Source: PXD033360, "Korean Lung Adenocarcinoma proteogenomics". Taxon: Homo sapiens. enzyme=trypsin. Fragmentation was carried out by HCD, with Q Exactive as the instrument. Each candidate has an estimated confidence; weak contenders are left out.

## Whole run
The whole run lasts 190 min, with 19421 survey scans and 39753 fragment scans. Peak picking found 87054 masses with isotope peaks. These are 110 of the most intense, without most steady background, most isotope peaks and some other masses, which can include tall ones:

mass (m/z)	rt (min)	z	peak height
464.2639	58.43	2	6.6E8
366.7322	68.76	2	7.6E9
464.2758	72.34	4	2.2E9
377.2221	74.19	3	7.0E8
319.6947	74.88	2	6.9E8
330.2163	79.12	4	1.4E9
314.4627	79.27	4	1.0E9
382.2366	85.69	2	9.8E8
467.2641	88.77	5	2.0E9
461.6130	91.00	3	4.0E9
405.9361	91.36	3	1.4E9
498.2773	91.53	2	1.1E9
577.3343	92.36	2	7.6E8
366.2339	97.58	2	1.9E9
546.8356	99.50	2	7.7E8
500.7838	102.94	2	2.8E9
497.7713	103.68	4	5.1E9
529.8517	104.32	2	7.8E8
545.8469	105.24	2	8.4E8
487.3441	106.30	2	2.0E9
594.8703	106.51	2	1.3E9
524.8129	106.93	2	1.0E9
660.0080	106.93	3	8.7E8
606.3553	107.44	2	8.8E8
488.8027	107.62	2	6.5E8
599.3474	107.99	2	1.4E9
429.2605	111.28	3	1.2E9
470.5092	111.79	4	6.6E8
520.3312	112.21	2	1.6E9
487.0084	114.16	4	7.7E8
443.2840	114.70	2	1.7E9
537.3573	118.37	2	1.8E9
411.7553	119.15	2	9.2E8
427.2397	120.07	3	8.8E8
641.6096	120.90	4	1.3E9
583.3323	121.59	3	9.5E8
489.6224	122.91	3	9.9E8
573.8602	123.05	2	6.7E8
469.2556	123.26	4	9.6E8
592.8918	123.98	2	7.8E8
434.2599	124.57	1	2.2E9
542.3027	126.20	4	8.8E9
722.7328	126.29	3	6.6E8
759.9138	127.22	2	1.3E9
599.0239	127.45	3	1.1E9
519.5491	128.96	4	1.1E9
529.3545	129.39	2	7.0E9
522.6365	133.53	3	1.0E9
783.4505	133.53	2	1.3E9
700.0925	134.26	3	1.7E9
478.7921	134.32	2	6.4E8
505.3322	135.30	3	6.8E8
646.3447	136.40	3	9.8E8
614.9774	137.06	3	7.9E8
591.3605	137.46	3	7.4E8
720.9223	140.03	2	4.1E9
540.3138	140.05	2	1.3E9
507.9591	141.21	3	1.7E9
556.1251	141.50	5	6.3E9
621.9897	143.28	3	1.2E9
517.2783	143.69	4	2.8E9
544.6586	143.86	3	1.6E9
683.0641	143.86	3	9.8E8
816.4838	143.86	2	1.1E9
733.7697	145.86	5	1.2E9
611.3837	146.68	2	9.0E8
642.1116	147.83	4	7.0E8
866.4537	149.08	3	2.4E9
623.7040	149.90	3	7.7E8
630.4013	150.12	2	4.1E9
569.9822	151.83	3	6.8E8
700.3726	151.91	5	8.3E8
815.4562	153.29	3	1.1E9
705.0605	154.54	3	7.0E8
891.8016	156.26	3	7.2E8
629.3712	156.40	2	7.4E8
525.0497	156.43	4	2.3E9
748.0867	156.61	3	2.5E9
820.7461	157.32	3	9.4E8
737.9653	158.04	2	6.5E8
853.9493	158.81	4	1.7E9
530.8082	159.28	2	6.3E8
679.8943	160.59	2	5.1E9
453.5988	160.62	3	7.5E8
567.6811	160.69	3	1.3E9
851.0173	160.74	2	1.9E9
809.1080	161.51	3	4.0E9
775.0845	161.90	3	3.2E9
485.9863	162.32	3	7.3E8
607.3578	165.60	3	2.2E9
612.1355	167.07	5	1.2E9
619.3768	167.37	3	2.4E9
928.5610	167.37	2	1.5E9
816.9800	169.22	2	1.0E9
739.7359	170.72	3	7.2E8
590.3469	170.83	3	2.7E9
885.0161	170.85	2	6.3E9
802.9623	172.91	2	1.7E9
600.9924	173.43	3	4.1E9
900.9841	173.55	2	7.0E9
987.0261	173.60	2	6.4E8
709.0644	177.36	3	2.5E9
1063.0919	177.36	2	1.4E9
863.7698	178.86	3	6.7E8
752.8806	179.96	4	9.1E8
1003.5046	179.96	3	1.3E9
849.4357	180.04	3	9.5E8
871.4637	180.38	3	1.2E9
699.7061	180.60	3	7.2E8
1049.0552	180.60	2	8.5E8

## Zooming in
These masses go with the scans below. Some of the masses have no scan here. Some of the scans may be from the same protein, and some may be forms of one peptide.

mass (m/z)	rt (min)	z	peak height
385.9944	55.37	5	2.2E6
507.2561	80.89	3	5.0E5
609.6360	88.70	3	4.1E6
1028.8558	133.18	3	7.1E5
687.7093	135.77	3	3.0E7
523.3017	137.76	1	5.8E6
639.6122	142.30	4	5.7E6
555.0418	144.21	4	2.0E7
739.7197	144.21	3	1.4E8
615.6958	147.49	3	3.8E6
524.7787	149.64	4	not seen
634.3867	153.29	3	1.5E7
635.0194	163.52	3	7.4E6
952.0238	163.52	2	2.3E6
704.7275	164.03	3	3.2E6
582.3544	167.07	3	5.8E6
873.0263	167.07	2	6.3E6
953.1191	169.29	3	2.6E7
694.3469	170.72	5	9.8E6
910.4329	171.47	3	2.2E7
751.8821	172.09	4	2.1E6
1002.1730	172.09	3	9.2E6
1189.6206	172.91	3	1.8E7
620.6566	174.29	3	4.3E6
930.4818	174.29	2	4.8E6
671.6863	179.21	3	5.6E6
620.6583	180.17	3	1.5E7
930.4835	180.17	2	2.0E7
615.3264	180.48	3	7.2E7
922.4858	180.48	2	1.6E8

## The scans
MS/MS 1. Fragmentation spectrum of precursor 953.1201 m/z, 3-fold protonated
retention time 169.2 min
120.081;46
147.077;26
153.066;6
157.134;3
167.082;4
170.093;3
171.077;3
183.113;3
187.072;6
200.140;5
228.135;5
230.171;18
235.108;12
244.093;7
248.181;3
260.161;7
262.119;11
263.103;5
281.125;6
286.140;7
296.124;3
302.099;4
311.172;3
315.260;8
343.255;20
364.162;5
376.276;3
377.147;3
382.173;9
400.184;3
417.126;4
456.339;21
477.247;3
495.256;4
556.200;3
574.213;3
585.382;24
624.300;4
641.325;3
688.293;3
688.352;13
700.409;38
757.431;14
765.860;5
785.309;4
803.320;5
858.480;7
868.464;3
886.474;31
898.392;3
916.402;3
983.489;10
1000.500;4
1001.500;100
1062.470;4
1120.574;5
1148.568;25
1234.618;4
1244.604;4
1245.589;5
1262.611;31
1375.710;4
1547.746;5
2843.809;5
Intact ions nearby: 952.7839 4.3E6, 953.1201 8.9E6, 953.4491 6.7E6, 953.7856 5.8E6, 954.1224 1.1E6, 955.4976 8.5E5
Fragment ions:
- 147.077: y1 +Q
- 260.161: y2 +I
- 343.255: b1 +(tmt)-L
- 456.339: b2 +L
- 585.382: b3 +E
- 700.409: b4 +D
- 757.431: b5 +G
- 886.474: b6 +E
- 1001.500: b7 +D
- 1148.568: b8 +F
- 1262.611: b9 +N
- 1547.746: b12 +LGD
- 1062.470: y10-CH4SO
- 868.464: b6-H2O
- 983.489: b7-H2O
- 1244.604: b9-H2O
- 1245.589: b9-NH3
- 315.260: a1
- 858.480: a6
- 1120.574: a8
- 1234.618: a9
- 187.072: internal GE
- 200.140: internal NL-CO
- 228.135: internal NL
- 235.108: internal DF-CO
- 244.093: internal GDA
- 262.119: internal FN
- 263.103: internal DF
- 286.140: internal LGD
- 302.099: internal EDG
- 377.147: internal DFN
- 400.184: internal NLGD
- 417.126: internal DGED
- 120.081: imm F
- 230.171: tag ion
Top hit: (tmt)-LLEDGEDFNLGDALDSSNSM(ox)QTIQ (probable, 90%)

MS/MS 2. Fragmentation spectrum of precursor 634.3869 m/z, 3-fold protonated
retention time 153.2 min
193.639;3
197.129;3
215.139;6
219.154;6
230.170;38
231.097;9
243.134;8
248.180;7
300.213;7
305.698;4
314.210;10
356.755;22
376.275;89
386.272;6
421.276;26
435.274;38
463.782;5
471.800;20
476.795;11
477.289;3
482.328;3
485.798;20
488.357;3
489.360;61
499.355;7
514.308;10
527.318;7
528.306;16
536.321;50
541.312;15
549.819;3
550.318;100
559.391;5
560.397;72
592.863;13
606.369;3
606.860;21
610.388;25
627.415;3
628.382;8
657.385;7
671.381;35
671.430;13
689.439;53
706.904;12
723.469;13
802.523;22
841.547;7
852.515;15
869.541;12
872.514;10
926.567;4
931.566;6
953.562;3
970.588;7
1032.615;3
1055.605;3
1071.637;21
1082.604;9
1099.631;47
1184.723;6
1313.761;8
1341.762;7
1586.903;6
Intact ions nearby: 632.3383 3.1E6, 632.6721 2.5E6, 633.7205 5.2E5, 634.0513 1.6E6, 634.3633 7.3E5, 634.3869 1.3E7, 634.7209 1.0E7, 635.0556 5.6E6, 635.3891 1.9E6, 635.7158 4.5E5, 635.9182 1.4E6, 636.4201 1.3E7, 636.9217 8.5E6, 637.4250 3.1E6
Fragment ions:
- 376.275: y1 +K(tmt)
- 489.360: y2 +L
- 560.397: y3 +A
- 689.439: y4 +E
- 802.523: y5 +I
- 931.566: y6 +E
- 1032.615: y7 +T
- 386.272: b1 +(tmt)-R
- 193.639: b1^2
- 499.355: b2 +L
- 627.415: b3 +Q
- 314.210: b3^2
- 869.541: b5 +LE
- 435.274: b5^2
- 970.588: b6 +T
- 485.798: b6^2
- 1099.631: b7 +E
- 550.318: b7^2
- 606.860: b8^2 +I
- 1341.762: b9 +E
- 671.381: b9^2
- 706.904: b10^2 +A
- 671.430: y4-H2O
- 482.328: b2-NH3
- 610.388: b3-NH3
- 305.698: b3-NH3^2
- 723.469: b4-NH3
- 852.515: b5-NH3
- 953.562: b6-NH3
- 476.795: b6-H2O^2
- 477.289: b6-NH3^2
- 1082.604: b7-NH3
- 541.312: b7-H2O^2
- 841.547: a5
- 1071.637: a7
- 1313.761: a9
- 628.382: precursor-H2O^3
- 215.139: internal LE-CO
- 231.097: internal ET
- 243.134: internal LE
- 230.170: tag ion
Top hit: (tmt)-RLQLETEIEALK(tmt) (confident, 99%)

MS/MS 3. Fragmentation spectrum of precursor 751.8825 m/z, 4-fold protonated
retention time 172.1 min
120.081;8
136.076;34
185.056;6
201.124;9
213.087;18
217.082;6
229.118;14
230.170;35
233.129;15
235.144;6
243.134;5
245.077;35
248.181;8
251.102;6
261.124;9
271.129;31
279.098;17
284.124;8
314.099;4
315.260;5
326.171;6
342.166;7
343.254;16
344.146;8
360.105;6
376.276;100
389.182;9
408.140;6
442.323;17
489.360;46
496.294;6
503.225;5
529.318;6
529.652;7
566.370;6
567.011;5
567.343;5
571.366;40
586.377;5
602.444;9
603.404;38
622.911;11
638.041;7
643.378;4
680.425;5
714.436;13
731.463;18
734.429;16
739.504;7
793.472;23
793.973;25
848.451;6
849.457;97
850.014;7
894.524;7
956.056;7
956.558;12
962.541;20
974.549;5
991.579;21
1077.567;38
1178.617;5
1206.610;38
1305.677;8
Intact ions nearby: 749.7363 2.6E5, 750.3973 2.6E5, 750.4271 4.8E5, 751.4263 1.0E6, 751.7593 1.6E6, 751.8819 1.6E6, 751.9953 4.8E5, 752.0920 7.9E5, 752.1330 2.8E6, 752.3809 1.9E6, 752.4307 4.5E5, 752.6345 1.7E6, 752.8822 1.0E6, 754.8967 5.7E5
Fragment ions:
- 376.276: y1 +K(tmt)
- 489.360: y2 +I
- 603.404: y3 +N
- 731.463: y4 +Q
- 894.524: y5 +Y
- 991.579: y6 +P
- 496.294: y6^2
- 343.254: b1 +(tmt)-L
- 442.323: b2 +V
- 571.366: b3 +E
- 734.429: b4 +Y
- 849.457: b5 +D
- 962.541: b6 +I
- 1077.567: b7 +D
- 1206.610: b8 +E
- 1305.677: b9 +V
- 586.377: y3-NH3
- 714.436: y4-NH3
- 974.549: y6-NH3
- 315.260: a1
- 1178.617: a8
- 201.124: internal VE-CO
- 217.082: internal DE-CO
- 229.118: internal VE
- 233.129: internal PY-CO
- 245.077: internal DE
- 251.102: internal YD-CO
- 261.124: internal PY
- 279.098: internal YD
- 344.146: internal DID
- 360.105: internal DED
- 389.182: internal PYQ
- 408.140: internal EYD
- 503.225: internal PYQN
- 136.076: imm Y
- 230.170: tag ion
Top hit: (tmt)-LVEYDIDEVVYDEDSPYQNIK(tmt) (confident, 99%)

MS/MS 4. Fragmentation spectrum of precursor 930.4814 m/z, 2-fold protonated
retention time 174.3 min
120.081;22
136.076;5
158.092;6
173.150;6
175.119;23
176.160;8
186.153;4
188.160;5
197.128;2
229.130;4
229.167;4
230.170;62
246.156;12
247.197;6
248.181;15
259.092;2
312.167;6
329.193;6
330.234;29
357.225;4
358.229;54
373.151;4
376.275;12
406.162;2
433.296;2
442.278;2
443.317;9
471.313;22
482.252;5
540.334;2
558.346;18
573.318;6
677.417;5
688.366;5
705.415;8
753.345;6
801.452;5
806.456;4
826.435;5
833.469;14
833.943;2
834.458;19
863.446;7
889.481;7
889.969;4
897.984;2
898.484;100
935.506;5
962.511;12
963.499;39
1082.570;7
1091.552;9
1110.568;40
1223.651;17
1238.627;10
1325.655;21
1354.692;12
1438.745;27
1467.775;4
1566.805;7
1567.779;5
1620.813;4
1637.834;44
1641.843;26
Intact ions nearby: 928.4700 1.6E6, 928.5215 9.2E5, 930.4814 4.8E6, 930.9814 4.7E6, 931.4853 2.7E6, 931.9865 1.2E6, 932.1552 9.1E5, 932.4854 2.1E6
Fragment ions:
- 175.119: y1 +R
- 246.156: y2 +A
- 358.229: b1 +(tmt)-Q
- 471.313: b2 +L
- 558.346: b3 +S
- 705.415: b4 +F
- 834.458: b5 +E
- 963.499: b6 +E
- 1110.568: b7 +F
- 1223.651: b8 +I
- 1354.692: b9 +M
- 1467.775: b10 +L
- 158.092: y1-NH3
- 229.130: y2-NH3
- 329.193: y3-CH4SO
- 442.278: y4-CH4SO
- 573.318: y5-CH4SO
- 833.469: y7-CH4SO
- 962.511: y8-CH4SO
- 1091.552: y9-CH4SO
- 1238.627: y10-CH4SO
- 1325.655: y11-CH4SO
- 1438.745: y12-CH4SO
- 540.334: b3-H2O
- 330.234: a1
- 443.317: a2
- 677.417: a4
- 806.456: a5
- 935.506: a6
- 1082.570: a7
- 898.484: precursor-CH4SO^2
- 406.162: internal FEE
- 120.081: imm F
- 230.170: tag ion
Top hit: (tmt)-QLSFEEFIMLM(ox)AR (confident, 98%)

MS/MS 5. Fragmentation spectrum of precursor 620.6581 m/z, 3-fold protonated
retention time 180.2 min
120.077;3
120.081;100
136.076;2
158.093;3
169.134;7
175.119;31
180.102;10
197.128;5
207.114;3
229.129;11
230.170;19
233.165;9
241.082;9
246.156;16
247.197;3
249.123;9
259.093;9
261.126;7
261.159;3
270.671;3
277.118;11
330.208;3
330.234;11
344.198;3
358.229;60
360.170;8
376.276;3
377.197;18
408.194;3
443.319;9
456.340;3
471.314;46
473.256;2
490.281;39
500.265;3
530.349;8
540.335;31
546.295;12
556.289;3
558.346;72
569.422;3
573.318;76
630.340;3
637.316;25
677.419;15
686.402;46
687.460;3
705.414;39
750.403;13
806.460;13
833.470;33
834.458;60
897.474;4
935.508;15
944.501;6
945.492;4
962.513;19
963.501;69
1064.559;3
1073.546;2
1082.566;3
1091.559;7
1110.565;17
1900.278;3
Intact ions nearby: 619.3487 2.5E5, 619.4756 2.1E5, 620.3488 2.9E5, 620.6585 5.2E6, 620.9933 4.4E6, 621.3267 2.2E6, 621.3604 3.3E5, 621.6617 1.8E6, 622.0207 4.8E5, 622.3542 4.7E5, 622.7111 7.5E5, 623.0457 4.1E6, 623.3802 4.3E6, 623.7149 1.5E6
The same neutral mass as scan 4, at another charge, but 6 min later. A modification may sit on another residue here, which would move the fragments between the two sites. Recurring here: scan 4's b2, b3, b4, b5, b6, b7, y1 and y2.
Fragment ions:
- 175.119: y1 +R
- 246.156: y2 +A
- 377.197: y3 +M
- 490.281: y4 +L
- 637.316: y5 +M(ox)
- 750.403: y6 +I
- 897.474: y7 +F
- 358.229: b1 +(tmt)-Q
- 471.314: b2 +L
- 558.346: b3 +S
- 705.414: b4 +F
- 834.458: b5 +E
- 963.501: b6 +E
- 1110.565: b7 +F
- 158.093: y1-NH3
- 229.129: y2-NH3
- 360.170: y3-NH3
- 473.256: y4-NH3
- 573.318: y5-CH4SO
- 686.402: y6-CH4SO
- 833.470: y7-CH4SO
- 962.513: y8-CH4SO
- 1091.559: y9-CH4SO
- 540.335: b3-H2O
- 945.492: b6-H2O
- 330.234: a1
- 443.319: a2
- 530.349: a3
- 677.419: a4
- 806.460: a5
- 935.508: a6
- 1082.566: a7
- 233.165: internal FI-CO
- 241.082: internal EE-H2O
- 249.123: internal FE-CO
- 259.093: internal EE
- 261.126: internal IM(ox)
- 261.159: internal FI
- 277.118: internal FE
- 408.194: internal FIM(ox)
- 120.081: imm F
- 230.170: tag ion
Top hit: (tmt)-QLSFEEFIM(ox)LMAR (confident, 99%)

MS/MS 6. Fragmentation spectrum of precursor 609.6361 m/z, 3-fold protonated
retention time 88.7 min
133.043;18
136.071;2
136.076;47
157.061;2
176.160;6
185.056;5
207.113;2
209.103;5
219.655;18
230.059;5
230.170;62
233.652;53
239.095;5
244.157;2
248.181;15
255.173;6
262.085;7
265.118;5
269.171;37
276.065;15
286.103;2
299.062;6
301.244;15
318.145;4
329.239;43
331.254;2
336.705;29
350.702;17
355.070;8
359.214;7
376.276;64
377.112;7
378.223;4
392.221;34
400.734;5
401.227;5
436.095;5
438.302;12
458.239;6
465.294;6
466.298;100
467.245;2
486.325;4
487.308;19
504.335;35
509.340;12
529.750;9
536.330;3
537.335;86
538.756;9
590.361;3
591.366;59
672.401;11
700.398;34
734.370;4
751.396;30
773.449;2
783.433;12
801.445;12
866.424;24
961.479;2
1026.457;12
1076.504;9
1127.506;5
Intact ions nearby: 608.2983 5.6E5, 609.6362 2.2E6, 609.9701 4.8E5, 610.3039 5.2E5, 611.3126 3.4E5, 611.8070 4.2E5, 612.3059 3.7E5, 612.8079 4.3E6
Fragment ions:
- 376.276: y1 +K(tmt)
- 504.335: y2 +Q
- 591.366: y3 +S
- 751.396: y4 +C(cam)
- 866.424: y5 +D
- 1026.457: y6 +C(cam)
- 1127.506: y7 +T
- 329.239: b1 +(tmt)-V
- 466.298: b2 +H
- 233.652: b2^2
- 537.335: b3 +A
- 269.171: b3^2
- 700.398: b4 +Y
- 350.702: b4^2
- 801.445: b5 +T
- 401.227: b5^2
- 961.479: b6 +C(cam)
- 1076.504: b7 +D
- 538.756: b7^2
- 486.325: y2-H2O
- 487.308: y2-NH3
- 244.157: y2-NH3^2
- 734.370: y4-NH3
- 783.433: b5-H2O
- 392.221: b5-H2O^2
- 529.750: b7-H2O^2
- 301.244: a1
- 438.302: a2
- 509.340: a3
- 672.401: a4
- 773.449: a5
- 209.103: internal HA
- 262.085: internal TC(cam)
- 265.118: internal YT
- 276.065: internal C(cam)D
- 377.112: internal TC(cam)D
- 436.095: internal C(cam)DC(cam)
- 133.043: imm C(cam)
- 136.076: imm Y
- 230.170: tag ion
Top hit: (tmt)-VHAYTC(cam)DC(cam)SQK(tmt) (confident, 99%)

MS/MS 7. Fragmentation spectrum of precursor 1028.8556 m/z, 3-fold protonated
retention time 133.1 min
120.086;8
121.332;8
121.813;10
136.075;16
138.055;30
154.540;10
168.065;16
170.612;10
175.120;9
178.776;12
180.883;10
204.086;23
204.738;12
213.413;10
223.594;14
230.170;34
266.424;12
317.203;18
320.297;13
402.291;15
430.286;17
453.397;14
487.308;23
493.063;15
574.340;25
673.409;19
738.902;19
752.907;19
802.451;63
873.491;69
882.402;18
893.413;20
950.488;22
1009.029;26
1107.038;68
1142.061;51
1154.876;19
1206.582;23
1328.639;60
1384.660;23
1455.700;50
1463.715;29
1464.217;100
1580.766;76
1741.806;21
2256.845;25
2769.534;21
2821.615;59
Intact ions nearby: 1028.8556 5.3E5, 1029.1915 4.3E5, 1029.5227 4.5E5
Fragment ions:
- 175.120: y1 +R
- 882.402: y10
- 1384.660: y16
- 1580.766: y18 +PV
- 1142.061: y25^2
- 1206.582: y26^2 +Q(deam)
- 317.203: b1 +(tmt)-S
- 430.286: b2 +L
- 487.308: b3 +G
- 574.340: b4 +S
- 673.409: b5 +V
- 802.451: b6 +Q(deam)
- 873.491: b7 +A
- 752.907: b13^2
- 1009.029: b19^2
- 402.291: a2
- 136.075: imm Y
- 230.170: tag ion
Top hit: (tmt)-SLGSVQ(deam)APSYGARPVSSAASVYAGAGGSGSR (probable, 90%)

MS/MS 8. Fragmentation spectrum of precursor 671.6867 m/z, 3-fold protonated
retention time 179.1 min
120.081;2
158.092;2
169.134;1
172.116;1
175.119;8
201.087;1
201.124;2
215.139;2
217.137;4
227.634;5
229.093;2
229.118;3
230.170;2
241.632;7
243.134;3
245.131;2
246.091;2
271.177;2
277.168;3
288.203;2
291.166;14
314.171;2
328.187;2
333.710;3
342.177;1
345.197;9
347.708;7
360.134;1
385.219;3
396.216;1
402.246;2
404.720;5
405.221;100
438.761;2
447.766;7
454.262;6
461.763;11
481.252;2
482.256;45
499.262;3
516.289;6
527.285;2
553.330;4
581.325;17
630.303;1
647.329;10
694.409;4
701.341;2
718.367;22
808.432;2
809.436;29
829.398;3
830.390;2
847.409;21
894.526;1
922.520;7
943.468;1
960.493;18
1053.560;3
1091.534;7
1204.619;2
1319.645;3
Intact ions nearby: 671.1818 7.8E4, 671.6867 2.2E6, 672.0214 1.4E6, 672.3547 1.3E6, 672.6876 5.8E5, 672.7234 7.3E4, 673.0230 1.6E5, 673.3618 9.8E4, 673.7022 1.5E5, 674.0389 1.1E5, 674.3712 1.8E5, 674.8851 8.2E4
Fragment ions:
- 175.119: y1 +R
- 288.203: y2 +L
- 402.246: y3 +N
- 516.289: y4 +N
- 647.329: y5 +M
- 718.367: y6 +A
- 847.409: y7 +E
- 960.493: y8 +L
- 1091.534: y9 +M
- 1204.619: y10 +L
- 1319.645: y11 +D
- 345.197: b1 +(tmt)-D
- 482.256: b2 +H
- 241.632: b2^2
- 581.325: b3 +V
- 291.166: b3^2
- 694.409: b4 +L
- 347.708: b4^2
- 809.436: b5 +D
- 405.221: b5^2
- 922.520: b6 +L
- 461.763: b6^2
- 1053.560: b7 +M
- 527.285: b7^2
- 158.092: y1-NH3
- 271.177: y2-NH3
- 385.219: y3-NH3
- 499.262: y4-NH3
- 630.303: y5-NH3
- 701.341: y6-NH3
- 829.398: y7-H2O
- 830.390: y7-NH3
- 943.468: y8-NH3
- 396.216: b5-H2O^2
- 454.262: a2
- 553.330: a3
- 894.526: a6
- 201.087: internal EA
- 201.124: internal LD-CO
- 215.139: internal LE-CO
- 217.137: internal LM-CO
- 229.093: internal NN
- 229.118: internal LD
- 243.134: internal LE
- 245.131: internal LM
- 246.091: internal MN
- 314.171: internal LEA
- 328.187: internal VLD
- 342.177: internal NNL
- 360.134: internal MNN
- 230.170: tag ion
Top hit: (tmt)-DHVLDLMLEAMNNLR (confident, 99%)

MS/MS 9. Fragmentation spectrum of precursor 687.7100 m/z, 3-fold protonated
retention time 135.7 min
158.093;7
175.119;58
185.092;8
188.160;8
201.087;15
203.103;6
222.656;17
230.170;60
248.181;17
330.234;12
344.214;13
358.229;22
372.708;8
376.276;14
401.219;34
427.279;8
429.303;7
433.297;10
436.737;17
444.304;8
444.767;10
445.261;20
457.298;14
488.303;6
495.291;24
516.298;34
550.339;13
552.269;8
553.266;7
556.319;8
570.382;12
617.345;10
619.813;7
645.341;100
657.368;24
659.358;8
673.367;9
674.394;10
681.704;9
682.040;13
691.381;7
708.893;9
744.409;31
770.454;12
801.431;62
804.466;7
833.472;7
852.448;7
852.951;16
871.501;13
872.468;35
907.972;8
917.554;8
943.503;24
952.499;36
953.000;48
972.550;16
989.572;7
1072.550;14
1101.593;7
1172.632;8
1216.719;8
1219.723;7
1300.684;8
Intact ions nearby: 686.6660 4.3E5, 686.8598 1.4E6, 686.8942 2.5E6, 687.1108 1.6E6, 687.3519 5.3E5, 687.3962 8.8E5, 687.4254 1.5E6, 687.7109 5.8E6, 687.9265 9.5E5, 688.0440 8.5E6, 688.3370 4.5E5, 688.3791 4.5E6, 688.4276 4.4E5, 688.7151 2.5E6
Fragment ions:
- 175.119: y1 +R
- 444.304: y3 +LR
- 222.656: y3^2
- 674.394: y5 +TE
- 444.767: y7^2 +TL
- 989.572: y8 +T
- 495.291: y8^2
- 659.358: y12^2
- 708.893: y13^2 +V
- 852.448: y16^2 +SAE
- 358.229: b1 +(tmt)-Q
- 445.261: b2 +S
- 516.298: b3 +A
- 645.341: b4 +E
- 744.409: b5 +V
- 801.431: b6 +G
- 872.468: b7 +A
- 943.503: b8 +A
- 1072.550: b9 +E
- 158.093: y1-NH3
- 427.279: y3-NH3
- 556.319: y4-NH3
- 657.368: y5-NH3
- 770.454: y6-NH3
- 871.501: y7-NH3
- 972.550: y8-NH3
- 1101.593: y9-NH3
- 1172.632: y10-NH3
- 1300.684: y12-NH3
- 330.234: a1
- 488.303: a3
- 617.345: a4
- 681.704: precursor-H2O^3
- 682.040: precursor-NH3^3
- 185.092: internal TT-H2O
- 201.087: internal AE
- 203.103: internal TT
- 230.170: tag ion
Top hit: (tmt)-QSAEVGAAETTLTELRR (confident, 99%)

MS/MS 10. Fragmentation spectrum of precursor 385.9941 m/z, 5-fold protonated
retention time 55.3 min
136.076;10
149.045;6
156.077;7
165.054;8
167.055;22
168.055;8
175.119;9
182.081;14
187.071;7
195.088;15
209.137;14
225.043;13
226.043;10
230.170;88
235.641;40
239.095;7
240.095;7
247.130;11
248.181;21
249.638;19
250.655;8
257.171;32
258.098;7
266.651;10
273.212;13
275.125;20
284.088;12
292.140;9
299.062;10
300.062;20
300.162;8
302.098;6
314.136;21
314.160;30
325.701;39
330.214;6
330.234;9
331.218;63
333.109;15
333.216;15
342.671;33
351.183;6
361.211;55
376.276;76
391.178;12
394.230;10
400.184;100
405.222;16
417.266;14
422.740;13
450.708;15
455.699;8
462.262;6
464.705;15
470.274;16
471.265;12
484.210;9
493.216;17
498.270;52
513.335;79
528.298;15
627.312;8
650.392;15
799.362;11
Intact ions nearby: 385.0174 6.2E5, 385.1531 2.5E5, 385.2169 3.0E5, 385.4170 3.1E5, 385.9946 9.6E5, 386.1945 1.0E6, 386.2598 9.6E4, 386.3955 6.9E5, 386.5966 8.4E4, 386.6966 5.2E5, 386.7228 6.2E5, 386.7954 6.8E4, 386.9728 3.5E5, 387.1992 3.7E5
Fragment ions:
- 376.276: y1 +K(tmt)
- 513.335: y2 +H
- 257.171: y2^2
- 650.392: y3 +H
- 325.701: y3^2
- 394.230: y4^2 +H
- 422.740: y5^2 +G
- 471.265: y6^2 +P
- 361.211: b1 +(tmt)-M
- 498.270: b2 +H
- 249.638: b2^2
- 627.312: b3 +E
- 314.160: b3^2
- 342.671: b4^2 +G
- 799.362: b5 +D
- 400.184: b5^2
- 464.705: b6^2 +E
- 493.216: b7^2 +G
- 391.178: b5-H2O^2
- 455.699: b6-H2O^2
- 484.210: b7-H2O^2
- 333.216: a1
- 470.274: a2
- 187.071: internal EG
- 195.088: internal GH
- 247.130: internal HH-CO
- 275.125: internal HH
- 284.088: internal EGD-H2O
- 292.140: internal PGH
- 302.098: internal EGD
- 230.170: tag ion
Top hit: (tmt)-MHEGDEGPGHHHK(tmt) (confident, 99%)

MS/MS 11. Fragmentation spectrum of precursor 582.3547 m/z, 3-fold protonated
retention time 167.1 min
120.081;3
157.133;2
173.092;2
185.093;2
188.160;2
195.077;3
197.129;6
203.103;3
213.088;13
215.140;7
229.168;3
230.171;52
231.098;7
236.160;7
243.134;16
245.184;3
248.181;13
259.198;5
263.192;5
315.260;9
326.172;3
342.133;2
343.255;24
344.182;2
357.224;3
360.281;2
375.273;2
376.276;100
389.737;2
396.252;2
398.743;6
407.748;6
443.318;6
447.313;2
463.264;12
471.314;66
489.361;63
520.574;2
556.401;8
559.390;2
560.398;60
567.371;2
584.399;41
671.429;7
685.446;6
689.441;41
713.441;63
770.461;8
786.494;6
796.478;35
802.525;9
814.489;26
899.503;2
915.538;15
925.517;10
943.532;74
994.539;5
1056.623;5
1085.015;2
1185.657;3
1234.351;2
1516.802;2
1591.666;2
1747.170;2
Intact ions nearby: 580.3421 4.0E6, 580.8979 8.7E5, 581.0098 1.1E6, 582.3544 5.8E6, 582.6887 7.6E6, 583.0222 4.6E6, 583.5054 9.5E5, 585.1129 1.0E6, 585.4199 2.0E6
Compared with scan 2, this peptide measures about 156.10 Da lighter. Recurring here: scan 2's y1, y2, y3, y4 and y5. Moved by the same mass: scan 2's b2 to 343.255 (b1 here), b3 to 471.314 (b2 here), b5 to 713.441 (b4 here), b6 to 814.489 (b5 here), b7 to 943.532 (b6 here).
Fragment ions:
- 376.276: y1 +K(tmt)
- 489.361: y2 +L
- 245.184: y2^2
- 560.398: y3 +A
- 689.441: y4 +E
- 802.525: y5 +I
- 343.255: b1 +(tmt)-L
- 471.314: b2 +Q
- 584.399: b3 +L
- 713.441: b4 +E
- 814.489: b5 +T
- 943.532: b6 +E
- 1056.623: b7 +I
- 1185.657: b8 +E
- 671.429: y4-H2O
- 567.371: b3-NH3
- 796.478: b5-H2O
- 925.517: b6-H2O
- 315.260: a1
- 443.318: a2
- 556.401: a3
- 685.446: a4
- 786.494: a5
- 915.538: a6
- 203.103: internal ET-CO
- 213.088: internal ET-H2O
- 215.140: internal LE-CO
- 231.098: internal ET
- 243.134: internal LE
- 326.172: internal LET-H2O
- 344.182: internal LET
- 230.171: tag ion
Top hit: (tmt)-LQLETEIEALK(tmt) (confident, 99%)

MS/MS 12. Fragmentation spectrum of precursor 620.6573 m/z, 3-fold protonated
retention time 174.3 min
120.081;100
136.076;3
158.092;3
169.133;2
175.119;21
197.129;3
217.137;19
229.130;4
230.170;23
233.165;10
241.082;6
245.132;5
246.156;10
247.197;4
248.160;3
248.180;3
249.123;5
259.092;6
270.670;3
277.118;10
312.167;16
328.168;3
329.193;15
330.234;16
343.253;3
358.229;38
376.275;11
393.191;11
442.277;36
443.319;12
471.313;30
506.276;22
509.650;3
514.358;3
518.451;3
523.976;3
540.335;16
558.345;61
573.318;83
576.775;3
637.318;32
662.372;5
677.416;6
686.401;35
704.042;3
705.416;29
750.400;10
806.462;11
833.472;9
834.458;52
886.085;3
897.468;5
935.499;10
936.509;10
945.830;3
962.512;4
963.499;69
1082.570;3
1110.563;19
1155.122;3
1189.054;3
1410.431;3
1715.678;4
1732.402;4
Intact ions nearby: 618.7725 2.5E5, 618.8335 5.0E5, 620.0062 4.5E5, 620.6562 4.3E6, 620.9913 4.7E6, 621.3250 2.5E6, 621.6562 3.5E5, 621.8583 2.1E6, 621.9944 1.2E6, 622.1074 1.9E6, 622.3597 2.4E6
The same neutral mass as scan 4, at another charge and at about the same time. Shared peaks include that scan's b2, b3, b4, b5, b6, b7, y1 and y2.
Fragment ions:
- 175.119: y1 +R
- 246.156: y2 +A
- 393.191: y3 +M(ox)
- 506.276: y4 +L
- 637.318: y5 +M
- 750.400: y6 +I
- 897.468: y7 +F
- 358.229: b1 +(tmt)-Q
- 471.313: b2 +L
- 558.345: b3 +S
- 705.416: b4 +F
- 834.458: b5 +E
- 963.499: b6 +E
- 1110.563: b7 +F
- 158.092: y1-NH3
- 229.130: y2-NH3
- 329.193: y3-CH4SO
- 442.277: y4-CH4SO
- 245.132: y4-NH3^2
- 573.318: y5-CH4SO
- 686.401: y6-CH4SO
- 833.472: y7-CH4SO
- 962.512: y8-CH4SO
- 540.335: b3-H2O
- 330.234: a1
- 443.319: a2
- 677.416: a4
- 806.462: a5
- 935.499: a6
- 1082.570: a7
- 241.082: internal EE-H2O
- 249.123: internal FE-CO
- 259.092: internal EE
- 277.118: internal FE
- 120.081: imm F
- 230.170: tag ion
- 936.509: a6 iso1
Top hit: (tmt)-QLSFEEFIMLM(ox)AR (confident, 99%)

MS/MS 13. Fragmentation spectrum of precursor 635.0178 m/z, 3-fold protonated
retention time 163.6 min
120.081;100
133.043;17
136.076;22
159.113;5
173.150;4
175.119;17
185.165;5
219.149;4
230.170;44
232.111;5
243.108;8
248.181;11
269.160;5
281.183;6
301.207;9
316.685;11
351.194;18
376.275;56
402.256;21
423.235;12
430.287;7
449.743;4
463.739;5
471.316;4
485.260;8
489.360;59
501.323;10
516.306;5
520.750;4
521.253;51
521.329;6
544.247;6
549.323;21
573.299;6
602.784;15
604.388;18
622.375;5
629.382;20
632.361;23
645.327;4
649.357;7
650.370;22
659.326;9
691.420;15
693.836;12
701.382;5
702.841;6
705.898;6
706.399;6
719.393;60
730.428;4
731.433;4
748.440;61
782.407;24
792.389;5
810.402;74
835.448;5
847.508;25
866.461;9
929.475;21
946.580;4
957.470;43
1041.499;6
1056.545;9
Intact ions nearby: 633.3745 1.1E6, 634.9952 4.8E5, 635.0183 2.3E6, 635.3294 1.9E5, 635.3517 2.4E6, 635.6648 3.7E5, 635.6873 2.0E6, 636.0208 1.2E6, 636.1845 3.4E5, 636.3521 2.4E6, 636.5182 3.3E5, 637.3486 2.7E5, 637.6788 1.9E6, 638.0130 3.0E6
Fragment ions:
- 376.275: y1 +K(tmt)
- 489.360: y2 +L
- 604.388: y3 +D
- 691.420: y4 +S
- 748.440: y5 +G
- 847.508: y6 +V
- 946.580: y7 +V
- 301.207: b1 +(tmt)-A
- 402.256: b2 +T
- 549.323: b3 +F
- 650.370: b4 +T
- 810.402: b5 +C(cam)
- 957.470: b6 +F
- 1056.545: b7 +V
- 730.428: y5-H2O
- 632.361: b4-H2O
- 792.389: b5-H2O
- 521.329: a3
- 622.375: a4
- 782.407: a5
- 929.475: a6
- 120.081: imm F
- 133.043: imm C(cam)
- 230.170: tag ion
Top hit: (tmt)-ATFTC(cam)FVVGSDLK(tmt) (confident, 99%)

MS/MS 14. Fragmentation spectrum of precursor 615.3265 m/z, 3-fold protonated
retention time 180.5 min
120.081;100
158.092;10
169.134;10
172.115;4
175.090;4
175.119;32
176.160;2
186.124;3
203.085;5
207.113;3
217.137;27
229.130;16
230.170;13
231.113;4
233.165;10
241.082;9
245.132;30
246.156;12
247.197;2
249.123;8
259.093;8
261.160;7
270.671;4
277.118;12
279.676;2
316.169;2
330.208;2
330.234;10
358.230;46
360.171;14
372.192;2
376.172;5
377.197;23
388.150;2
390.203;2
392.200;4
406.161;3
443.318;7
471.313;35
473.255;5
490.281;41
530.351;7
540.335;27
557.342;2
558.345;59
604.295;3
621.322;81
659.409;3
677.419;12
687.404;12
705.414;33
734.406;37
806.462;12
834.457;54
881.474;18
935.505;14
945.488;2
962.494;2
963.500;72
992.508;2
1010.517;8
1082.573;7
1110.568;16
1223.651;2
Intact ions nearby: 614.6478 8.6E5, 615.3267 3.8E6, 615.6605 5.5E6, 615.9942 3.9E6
Against scan 4, this peptide measures about 15.99 Da lighter. The peaks in common include scan 4's b3, b4, b5, b6, b7, b8, y1 and y2.
Fragment ions:
- 175.119: y1 +R
- 246.156: y2 +A
- 377.197: y3 +M
- 490.281: y4 +L
- 621.322: y5 +M
- 734.406: y6 +I
- 881.474: y7 +F
- 1010.517: y8 +E
- 358.230: b1 +(tmt)-Q
- 471.313: b2 +L
- 558.345: b3 +S
- 705.414: b4 +F
- 834.457: b5 +E
- 963.500: b6 +E
- 1110.568: b7 +F
- 1223.651: b8 +I
- 158.092: y1-NH3
- 229.130: y2-NH3
- 360.171: y3-NH3
- 473.255: y4-NH3
- 604.295: y5-NH3
- 992.508: y8-H2O
- 540.335: b3-H2O
- 687.404: b4-H2O
- 945.488: b6-H2O
- 330.234: a1
- 443.318: a2
- 530.351: a3
- 677.419: a4
- 806.462: a5
- 935.505: a6
- 1082.573: a7
- 175.090: internal MA-CO
- 203.085: internal MA
- 217.137: internal IM-CO
- 233.165: internal FI-CO
- 241.082: internal EE-H2O
- 245.132: internal IM
- 249.123: internal FE-CO
- 259.093: internal EE
- 261.160: internal FI
- 277.118: internal FE
- 316.169: internal LMA
- 372.192: internal EFI-H2O
- 376.172: internal MLM
- 388.150: internal FEE-H2O
- 390.203: internal EFI
- 392.200: internal FIM
- 406.161: internal FEE
- 120.081: imm F
- 230.170: tag ion
Top hit: (tmt)-QLSFEEFIMLMAR (confident, 99%)

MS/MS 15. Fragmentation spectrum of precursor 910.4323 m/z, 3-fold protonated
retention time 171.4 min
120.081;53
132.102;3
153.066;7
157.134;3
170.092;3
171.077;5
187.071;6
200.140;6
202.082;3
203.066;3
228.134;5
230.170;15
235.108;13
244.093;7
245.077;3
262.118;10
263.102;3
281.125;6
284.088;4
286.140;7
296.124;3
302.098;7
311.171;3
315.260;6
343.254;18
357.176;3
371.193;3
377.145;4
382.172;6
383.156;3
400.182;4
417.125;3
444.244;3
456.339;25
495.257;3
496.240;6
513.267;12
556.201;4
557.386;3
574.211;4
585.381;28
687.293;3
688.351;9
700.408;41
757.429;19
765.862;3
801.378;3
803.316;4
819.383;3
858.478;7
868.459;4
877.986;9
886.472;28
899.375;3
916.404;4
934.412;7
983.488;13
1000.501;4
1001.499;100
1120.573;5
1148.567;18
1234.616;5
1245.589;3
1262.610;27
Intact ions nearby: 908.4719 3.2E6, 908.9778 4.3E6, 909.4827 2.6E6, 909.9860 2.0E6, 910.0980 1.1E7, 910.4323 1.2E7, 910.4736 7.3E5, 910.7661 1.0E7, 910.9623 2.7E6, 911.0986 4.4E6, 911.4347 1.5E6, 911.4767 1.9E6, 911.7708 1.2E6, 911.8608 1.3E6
Against scan 1, this peptide measures about 128.06 Da lighter. The peaks in common include scan 1's b2, b3, b4, b5, b6, b7, b8 and b9. Moved by the same mass: that scan's y2 to 132.102 (y1 here).
Fragment ions:
- 132.102: y1 +I
- 343.254: b1 +(tmt)-L
- 456.339: b2 +L
- 585.381: b3 +E
- 700.408: b4 +D
- 757.429: b5 +G
- 886.472: b6 +E
- 1001.499: b7 +D
- 1148.567: b8 +F
- 1262.610: b9 +N
- 444.244: y4-CH4SO
- 819.383: y8-CH4SO
- 934.412: y9-CH4SO
- 868.459: b6-H2O
- 983.488: b7-H2O
- 1245.589: b9-NH3
- 315.260: a1
- 557.386: a3
- 858.478: a6
- 1120.573: a8
- 1234.616: a9
- 187.071: internal GE
- 200.140: internal NL-CO
- 202.082: internal SN
- 203.066: internal DS
- 228.134: internal NL
- 235.108: internal DF-CO
- 244.093: internal GDA
- 245.077: internal ED
- 262.118: internal FN
- 263.102: internal DF
- 284.088: internal EDG-H2O
- 286.140: internal LGD
- 302.098: internal EDG
- 357.176: internal LGDA
- 377.145: internal DFN
- 400.182: internal NLGD
- 417.125: internal DGED
- 120.081: imm F
- 230.170: tag ion
Top hit: (tmt)-LLEDGEDFNLGDALDSSNSM(ox)QTI (probable, 90%)

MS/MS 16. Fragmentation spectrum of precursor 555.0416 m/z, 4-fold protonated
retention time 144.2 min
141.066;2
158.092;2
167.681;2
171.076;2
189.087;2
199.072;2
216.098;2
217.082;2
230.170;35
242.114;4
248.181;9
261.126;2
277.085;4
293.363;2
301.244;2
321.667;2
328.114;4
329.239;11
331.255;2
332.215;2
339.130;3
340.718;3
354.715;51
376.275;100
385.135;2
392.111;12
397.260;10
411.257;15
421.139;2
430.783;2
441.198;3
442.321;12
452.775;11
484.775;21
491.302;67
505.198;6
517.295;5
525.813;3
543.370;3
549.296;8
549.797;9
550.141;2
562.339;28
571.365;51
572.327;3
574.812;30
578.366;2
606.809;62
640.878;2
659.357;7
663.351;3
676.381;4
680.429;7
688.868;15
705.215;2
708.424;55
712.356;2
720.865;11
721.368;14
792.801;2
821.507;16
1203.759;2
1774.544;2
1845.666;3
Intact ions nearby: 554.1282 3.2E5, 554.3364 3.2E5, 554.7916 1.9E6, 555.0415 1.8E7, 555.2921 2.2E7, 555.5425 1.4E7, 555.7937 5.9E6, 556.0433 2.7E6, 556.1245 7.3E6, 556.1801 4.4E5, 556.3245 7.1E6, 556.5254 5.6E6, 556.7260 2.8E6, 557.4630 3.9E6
Fragment ions:
- 376.275: y1 +K(tmt)
- 491.302: y2 +D
- 562.339: y3 +A
- 676.381: y4 +N
- 329.239: b1 +(tmt)-V
- 442.321: b2 +I
- 571.365: b3 +E
- 708.424: b4 +H
- 354.715: b4^2
- 821.507: b5 +I
- 411.257: b5^2
- 484.775: b6^2 +M(ox)
- 549.296: b7^2 +E
- 606.809: b8^2 +D
- 663.351: b9^2 +L
- 720.865: b10^2 +D
- 659.357: y4-NH3
- 301.244: a1
- 543.370: a3
- 680.429: a4
- 189.087: internal DT-CO
- 199.072: internal DT-H2O
- 216.098: internal TN
- 217.082: internal DT
- 261.126: internal IM(ox)
- 277.085: internal M(ox)E
- 392.111: internal M(ox)ED
- 505.198: internal IM(ox)ED
- 230.170: tag ion
- 549.797: b7^2 iso1
- 721.368: b10^2 iso1
Top hit: (tmt)-VIEHIM(ox)EDLDTNADK(tmt) (confident, 99%)

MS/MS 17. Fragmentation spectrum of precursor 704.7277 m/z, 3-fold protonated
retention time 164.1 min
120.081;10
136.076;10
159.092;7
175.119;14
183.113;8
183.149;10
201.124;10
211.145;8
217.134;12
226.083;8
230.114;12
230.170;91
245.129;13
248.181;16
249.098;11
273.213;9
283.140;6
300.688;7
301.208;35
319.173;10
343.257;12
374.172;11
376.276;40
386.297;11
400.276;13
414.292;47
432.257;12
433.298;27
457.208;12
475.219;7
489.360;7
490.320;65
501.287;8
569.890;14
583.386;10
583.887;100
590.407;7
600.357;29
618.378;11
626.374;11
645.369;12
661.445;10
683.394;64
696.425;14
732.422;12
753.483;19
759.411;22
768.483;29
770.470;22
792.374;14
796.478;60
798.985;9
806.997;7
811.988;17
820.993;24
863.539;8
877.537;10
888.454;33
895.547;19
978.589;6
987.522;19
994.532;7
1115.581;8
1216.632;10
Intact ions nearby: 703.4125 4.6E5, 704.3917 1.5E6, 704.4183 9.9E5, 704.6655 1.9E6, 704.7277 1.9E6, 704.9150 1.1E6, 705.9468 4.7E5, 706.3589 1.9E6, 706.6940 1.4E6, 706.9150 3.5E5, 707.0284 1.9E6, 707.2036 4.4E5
Fragment ions:
- 175.119: y1 +R
- 319.173: y3 +GS
- 432.257: y4 +L
- 645.369: y7 +GGV
- 759.411: y8 +N
- 888.454: y9 +E
- 987.522: y10 +V
- 1115.581: y11 +Q
- 1216.632: y12 +T
- 343.257: b1 +(tmt)-I
- 400.276: b2 +G
- 626.374: b4 +PE
- 683.394: b5 +G
- 796.478: b6 +L
- 895.547: b7 +V
- 877.537: b7-H2O
- 978.589: b8-H2O
- 768.483: a6
- 230.170: tag ion
Top hit: (tmt)-IGPEGLVTQVENGGVLGSR picked at isotope +1 (confident, 99%)

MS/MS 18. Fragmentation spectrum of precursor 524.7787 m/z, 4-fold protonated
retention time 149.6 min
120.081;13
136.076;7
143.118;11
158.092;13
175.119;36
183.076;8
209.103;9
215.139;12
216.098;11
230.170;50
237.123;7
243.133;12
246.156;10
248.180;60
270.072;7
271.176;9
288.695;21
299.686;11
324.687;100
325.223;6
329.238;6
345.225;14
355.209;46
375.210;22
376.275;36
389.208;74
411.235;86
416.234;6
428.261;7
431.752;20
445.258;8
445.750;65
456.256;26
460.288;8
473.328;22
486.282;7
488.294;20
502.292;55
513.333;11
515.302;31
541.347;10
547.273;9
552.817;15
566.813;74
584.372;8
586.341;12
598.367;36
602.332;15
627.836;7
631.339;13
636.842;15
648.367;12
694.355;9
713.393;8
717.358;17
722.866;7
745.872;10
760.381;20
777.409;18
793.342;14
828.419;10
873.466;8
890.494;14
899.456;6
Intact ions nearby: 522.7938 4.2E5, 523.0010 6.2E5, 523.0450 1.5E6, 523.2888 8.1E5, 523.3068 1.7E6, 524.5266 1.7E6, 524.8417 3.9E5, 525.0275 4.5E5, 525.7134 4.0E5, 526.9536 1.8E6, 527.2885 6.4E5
Fragment ions:
- 175.119: y1 +R
- 246.156: y2 +A
- 345.225: y3 +V
- 648.367: b3 +(tmt)-RFD
- 324.687: b3^2
- 777.409: b4 +E
- 389.208: b4^2
- 890.494: b5 +I
- 445.750: b5^2
- 502.292: b6^2 +L
- 566.813: b7^2 +E
- 158.092: y1-NH3
- 428.261: y4-CH4SO
- 541.347: y5-CH4SO
- 598.367: y6-CH4SO
- 713.393: y7-CH4SO
- 631.339: b3-NH3
- 760.381: b4-NH3
- 873.466: b5-NH3
- 215.139: internal EI-CO
- 243.133: internal EI
- 120.081: imm F
- 230.170: tag ion
Top hit: (tmt)-RFDEILEVSDGIM(ox)VAR picked at isotope +1 (probable, 90%)

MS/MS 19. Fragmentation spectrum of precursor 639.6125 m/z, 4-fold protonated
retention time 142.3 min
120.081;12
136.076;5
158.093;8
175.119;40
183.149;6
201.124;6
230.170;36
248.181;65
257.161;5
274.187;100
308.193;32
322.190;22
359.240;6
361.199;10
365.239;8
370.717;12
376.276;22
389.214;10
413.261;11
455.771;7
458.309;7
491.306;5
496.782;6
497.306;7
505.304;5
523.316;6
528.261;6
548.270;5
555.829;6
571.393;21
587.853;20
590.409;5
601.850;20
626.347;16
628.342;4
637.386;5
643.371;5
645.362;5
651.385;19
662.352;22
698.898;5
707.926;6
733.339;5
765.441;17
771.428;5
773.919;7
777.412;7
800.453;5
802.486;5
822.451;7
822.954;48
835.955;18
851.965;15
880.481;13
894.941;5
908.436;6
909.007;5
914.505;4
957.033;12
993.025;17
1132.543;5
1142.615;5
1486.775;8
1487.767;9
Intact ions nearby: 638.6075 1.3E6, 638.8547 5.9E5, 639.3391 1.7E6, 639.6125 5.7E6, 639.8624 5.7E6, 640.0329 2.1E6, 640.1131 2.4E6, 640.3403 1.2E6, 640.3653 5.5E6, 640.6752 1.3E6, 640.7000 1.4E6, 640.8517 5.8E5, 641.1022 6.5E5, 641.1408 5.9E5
Fragment ions:
- 175.119: y1 +R
- 359.240: y3 +IA
- 458.309: y4 +V
- 571.393: y5 +L
- 914.505: y8 +NND
- 1142.615: y10 +VE
- 773.919: y13^2 +TFR
- 851.965: y15^2 +GV
- 957.033: y17^2 +PL
- 643.371: b4
- 322.190: b4^2
- 370.717: b5^2 +P
- 455.771: b7^2 +LG
- 505.304: b8^2 +V
- 555.829: b9^2 +T
- 993.025: b16^2
- 662.352: b16^3
- 158.093: y1-NH3
- 497.306: b3-NH3
- 626.347: b4-NH3
- 698.898: b11-NH3^2
- 120.081: imm F
- 230.170: tag ion
Top hit: (tmt)-RAGEPLGVTFRVENNDLVIAR (confident, 99%)

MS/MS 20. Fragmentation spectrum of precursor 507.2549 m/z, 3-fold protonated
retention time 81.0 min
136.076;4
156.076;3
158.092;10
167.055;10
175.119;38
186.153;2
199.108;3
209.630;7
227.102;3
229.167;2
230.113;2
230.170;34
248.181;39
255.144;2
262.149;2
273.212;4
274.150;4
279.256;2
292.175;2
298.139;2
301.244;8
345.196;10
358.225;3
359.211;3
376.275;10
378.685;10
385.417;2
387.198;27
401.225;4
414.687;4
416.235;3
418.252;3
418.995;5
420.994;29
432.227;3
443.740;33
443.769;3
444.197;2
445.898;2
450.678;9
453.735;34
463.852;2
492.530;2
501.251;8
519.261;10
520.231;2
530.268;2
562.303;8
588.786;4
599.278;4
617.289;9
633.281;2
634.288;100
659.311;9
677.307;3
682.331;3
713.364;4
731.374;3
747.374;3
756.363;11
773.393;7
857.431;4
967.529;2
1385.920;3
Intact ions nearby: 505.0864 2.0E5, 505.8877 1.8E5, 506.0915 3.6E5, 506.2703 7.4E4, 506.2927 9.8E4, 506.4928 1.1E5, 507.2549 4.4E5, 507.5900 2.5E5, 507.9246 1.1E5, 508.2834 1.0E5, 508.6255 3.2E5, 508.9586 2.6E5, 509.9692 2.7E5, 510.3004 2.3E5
Fragment ions:
- 175.119: y1 +R
- 418.252: y3 +SR
- 209.630: y3^2
- 274.150: y4^2 +E
- 773.393: y6 +PE
- 387.198: y6^2
- 443.740: y7^2 +L
- 501.251: y8^2 +D
- 345.196: b1 +(tmt)-D
- 432.227: b2 +S
- 519.261: b3 +S
- 634.288: b4 +D
- 747.374: b5 +L
- 158.092: y1-NH3
- 401.225: y3-NH3
- 530.268: y4-NH3
- 659.311: y5-NH3
- 756.363: y6-NH3
- 378.685: y6-NH3^2
- 199.108: internal PE-CO
- 227.102: internal PE
- 599.278: internal PEESR
- 230.170: tag ion
Top hit: (tmt)-DSSDLPEESRR (confident, 99%)

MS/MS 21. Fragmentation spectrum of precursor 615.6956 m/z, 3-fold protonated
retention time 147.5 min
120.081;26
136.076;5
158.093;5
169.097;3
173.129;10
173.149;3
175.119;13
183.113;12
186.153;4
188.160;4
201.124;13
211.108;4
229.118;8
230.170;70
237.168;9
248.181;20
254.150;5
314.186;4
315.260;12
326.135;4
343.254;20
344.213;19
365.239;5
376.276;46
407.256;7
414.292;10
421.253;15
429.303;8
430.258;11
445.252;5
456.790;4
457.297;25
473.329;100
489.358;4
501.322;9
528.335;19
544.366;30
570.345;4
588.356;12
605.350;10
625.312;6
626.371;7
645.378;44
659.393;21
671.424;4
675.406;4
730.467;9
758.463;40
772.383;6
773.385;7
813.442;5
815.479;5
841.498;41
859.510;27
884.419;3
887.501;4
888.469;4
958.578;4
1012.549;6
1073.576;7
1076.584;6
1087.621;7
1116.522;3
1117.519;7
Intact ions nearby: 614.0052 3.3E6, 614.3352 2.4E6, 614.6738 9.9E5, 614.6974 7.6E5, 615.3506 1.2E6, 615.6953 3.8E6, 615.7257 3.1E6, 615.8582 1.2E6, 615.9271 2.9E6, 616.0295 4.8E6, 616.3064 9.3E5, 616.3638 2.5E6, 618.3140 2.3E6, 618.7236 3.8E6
Fragment ions:
- 376.276: y1 +K(tmt)
- 473.329: y2 +P
- 237.168: y2^2
- 544.366: y3 +A
- 659.393: y4 +D
- 887.501: y6 +EV
- 343.254: b1 +(tmt)-I
- 414.292: b2 +A
- 501.322: b3 +S
- 588.356: b4 +S
- 645.378: b5 +G
- 758.463: b6 +L
- 859.510: b7 +T
- 958.578: b8 +V
- 1087.621: b9 +E
- 570.345: b4-H2O
- 841.498: b7-H2O
- 315.260: a1
- 730.467: a6
- 169.097: internal AP
- 173.129: internal TV-CO
- 183.113: internal TV-H2O
- 201.124: internal TV
- 211.108: internal VE-H2O
- 229.118: internal VE
- 230.170: tag ion
Top hit: (tmt)-IASSGLTVEVDAPK(tmt) (confident, 99%)

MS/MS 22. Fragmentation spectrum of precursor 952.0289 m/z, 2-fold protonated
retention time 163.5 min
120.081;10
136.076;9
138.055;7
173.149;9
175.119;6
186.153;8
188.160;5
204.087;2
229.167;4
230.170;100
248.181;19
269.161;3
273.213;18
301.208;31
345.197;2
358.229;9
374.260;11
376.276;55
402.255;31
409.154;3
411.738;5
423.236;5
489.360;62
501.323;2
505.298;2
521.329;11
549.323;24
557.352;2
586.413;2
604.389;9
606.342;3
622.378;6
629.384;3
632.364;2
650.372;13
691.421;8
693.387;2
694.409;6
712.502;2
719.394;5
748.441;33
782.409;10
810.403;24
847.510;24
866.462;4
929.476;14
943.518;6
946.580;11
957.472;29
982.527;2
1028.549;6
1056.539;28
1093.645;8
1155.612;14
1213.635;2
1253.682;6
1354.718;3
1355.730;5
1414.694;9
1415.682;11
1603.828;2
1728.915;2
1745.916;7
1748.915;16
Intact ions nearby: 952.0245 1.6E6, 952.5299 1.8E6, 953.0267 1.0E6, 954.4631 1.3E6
The same neutral mass as scan 13, at another charge and at about the same time. The peaks in common include that scan's b7, y1, y2, y3, y4, y5, y6 and y7.
Fragment ions:
- 376.276: y1 +K(tmt)
- 489.360: y2 +L
- 604.389: y3 +D
- 691.421: y4 +S
- 748.441: y5 +G
- 847.510: y6 +V
- 946.580: y7 +V
- 1093.645: y8 +F
- 1253.682: y9 +C(cam)
- 1354.718: y10 +T
- 301.208: b1 +(tmt)-A
- 402.255: b2 +T
- 549.323: b3 +F
- 650.372: b4 +T
- 810.403: b5 +C(cam)
- 957.472: b6 +F
- 1056.539: b7 +V
- 1155.612: b8 +V
- 1414.694: b11 +GSD
- 632.364: b4-H2O
- 273.213: a1
- 374.260: a2
- 521.329: a3
- 622.378: a4
- 782.409: a5
- 929.476: a6
- 1028.549: a7
- 943.518: precursor-NH3^2
- 409.154: internal FTC(cam)
- 120.081: imm F
- 230.170: tag ion
Top hit: (tmt)-ATFTC(cam)FVVGSDLK(tmt) (probable, 90%)

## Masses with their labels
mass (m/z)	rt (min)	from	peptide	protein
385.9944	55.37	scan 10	(tmt)-MHEGDEGPGHHHK(tmt)	S100A9
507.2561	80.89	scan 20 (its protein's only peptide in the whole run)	(tmt)-DSSDLPEESRR	IFT140 (rests on one peptide)
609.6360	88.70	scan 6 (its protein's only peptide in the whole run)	(tmt)-VHAYTC(cam)DC(cam)SQK(tmt)	SDR16C5 (rests on one peptide)
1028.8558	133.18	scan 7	(tmt)-SLGSVQ(deam)APSYGARPVSSAASVYAGAGGSGSR	KRT18 (or a close relative)
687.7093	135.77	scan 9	(tmt)-QSAEVGAAETTLTELRR	KRT18 (or a close relative)
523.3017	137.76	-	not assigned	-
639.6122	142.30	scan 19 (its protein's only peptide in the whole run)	(tmt)-RAGEPLGVTFRVENNDLVIAR	PALS2 (rests on one peptide)
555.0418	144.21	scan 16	(tmt)-VIEHIM(ox)EDLDTNADK(tmt)	S100A9
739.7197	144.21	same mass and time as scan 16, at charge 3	(tmt)-VIEHIM(ox)EDLDTNADK(tmt)	S100A9
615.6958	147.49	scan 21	(tmt)-IASSGLTVEVDAPK(tmt)	KRT18 (or a close relative)
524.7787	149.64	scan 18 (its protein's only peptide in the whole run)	(tmt)-RFDEILEVSDGIM(ox)VAR picked at isotope +1	PKLR (rests on one peptide)
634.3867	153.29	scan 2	(tmt)-RLQLETEIEALK(tmt)	KRT18 (or a close relative)
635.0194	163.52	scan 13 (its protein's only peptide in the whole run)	(tmt)-ATFTC(cam)FVVGSDLK(tmt)	Immunoglobulin delta heavy chain (P0DOX3) (or a close relative) (rests on one peptide)
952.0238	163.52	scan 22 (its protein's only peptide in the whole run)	(tmt)-ATFTC(cam)FVVGSDLK(tmt)	Immunoglobulin delta heavy chain (P0DOX3) (or a close relative) (rests on one peptide)
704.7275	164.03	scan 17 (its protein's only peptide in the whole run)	(tmt)-IGPEGLVTQVENGGVLGSR picked at isotope +1	PKLR (rests on one peptide)
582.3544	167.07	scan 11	(tmt)-LQLETEIEALK(tmt)	KRT18 (or a close relative)
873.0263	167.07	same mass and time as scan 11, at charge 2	(tmt)-LQLETEIEALK(tmt)	KRT18 (or a close relative)
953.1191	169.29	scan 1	(tmt)-LLEDGEDFNLGDALDSSNSM(ox)QTIQ	KRT18 (or a close relative)
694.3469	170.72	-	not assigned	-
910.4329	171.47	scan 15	(tmt)-LLEDGEDFNLGDALDSSNSM(ox)QTI	KRT18 (or a close relative)
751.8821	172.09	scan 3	(tmt)-LVEYDIDEVVYDEDSPYQNIK(tmt)	SMS
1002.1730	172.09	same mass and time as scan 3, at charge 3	(tmt)-LVEYDIDEVVYDEDSPYQNIK(tmt)	SMS
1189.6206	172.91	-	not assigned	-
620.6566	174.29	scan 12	(tmt)-QLSFEEFIMLM(ox)AR	S100A9
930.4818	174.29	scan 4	(tmt)-QLSFEEFIMLM(ox)AR	S100A9
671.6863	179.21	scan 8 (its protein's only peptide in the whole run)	(tmt)-DHVLDLMLEAMNNLR	GALNT6 (rests on one peptide)
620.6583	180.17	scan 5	(tmt)-QLSFEEFIM(ox)LMAR	S100A9
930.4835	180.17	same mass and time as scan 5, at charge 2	(tmt)-QLSFEEFIM(ox)LMAR	S100A9
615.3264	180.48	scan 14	(tmt)-QLSFEEFIMLMAR	S100A9
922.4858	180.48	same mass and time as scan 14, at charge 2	(tmt)-QLSFEEFIMLMAR	S100A9

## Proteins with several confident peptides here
- Scans 1, 2, 7, 9, 11, 15 and 21: 7 peptides of Keratin, type I cytoskeletal 18 (KRT18, P05783). These scans cover residues 15-45, 196-207, 228-241, 285-301 and 383-406 of its 430 residues.
- Scans 4, 5, 10, 12, 14 and 16: 3 peptides of Protein S100-A9 (S100A9, P06702). These scans cover residues 58-85 and 94-106 of its 114 residues.
- Scans 17 and 18: 2 peptides of Pyruvate kinase PKLR (PKLR, P30613). These scans cover residues 231-249 and 322-337 of its 574 residues.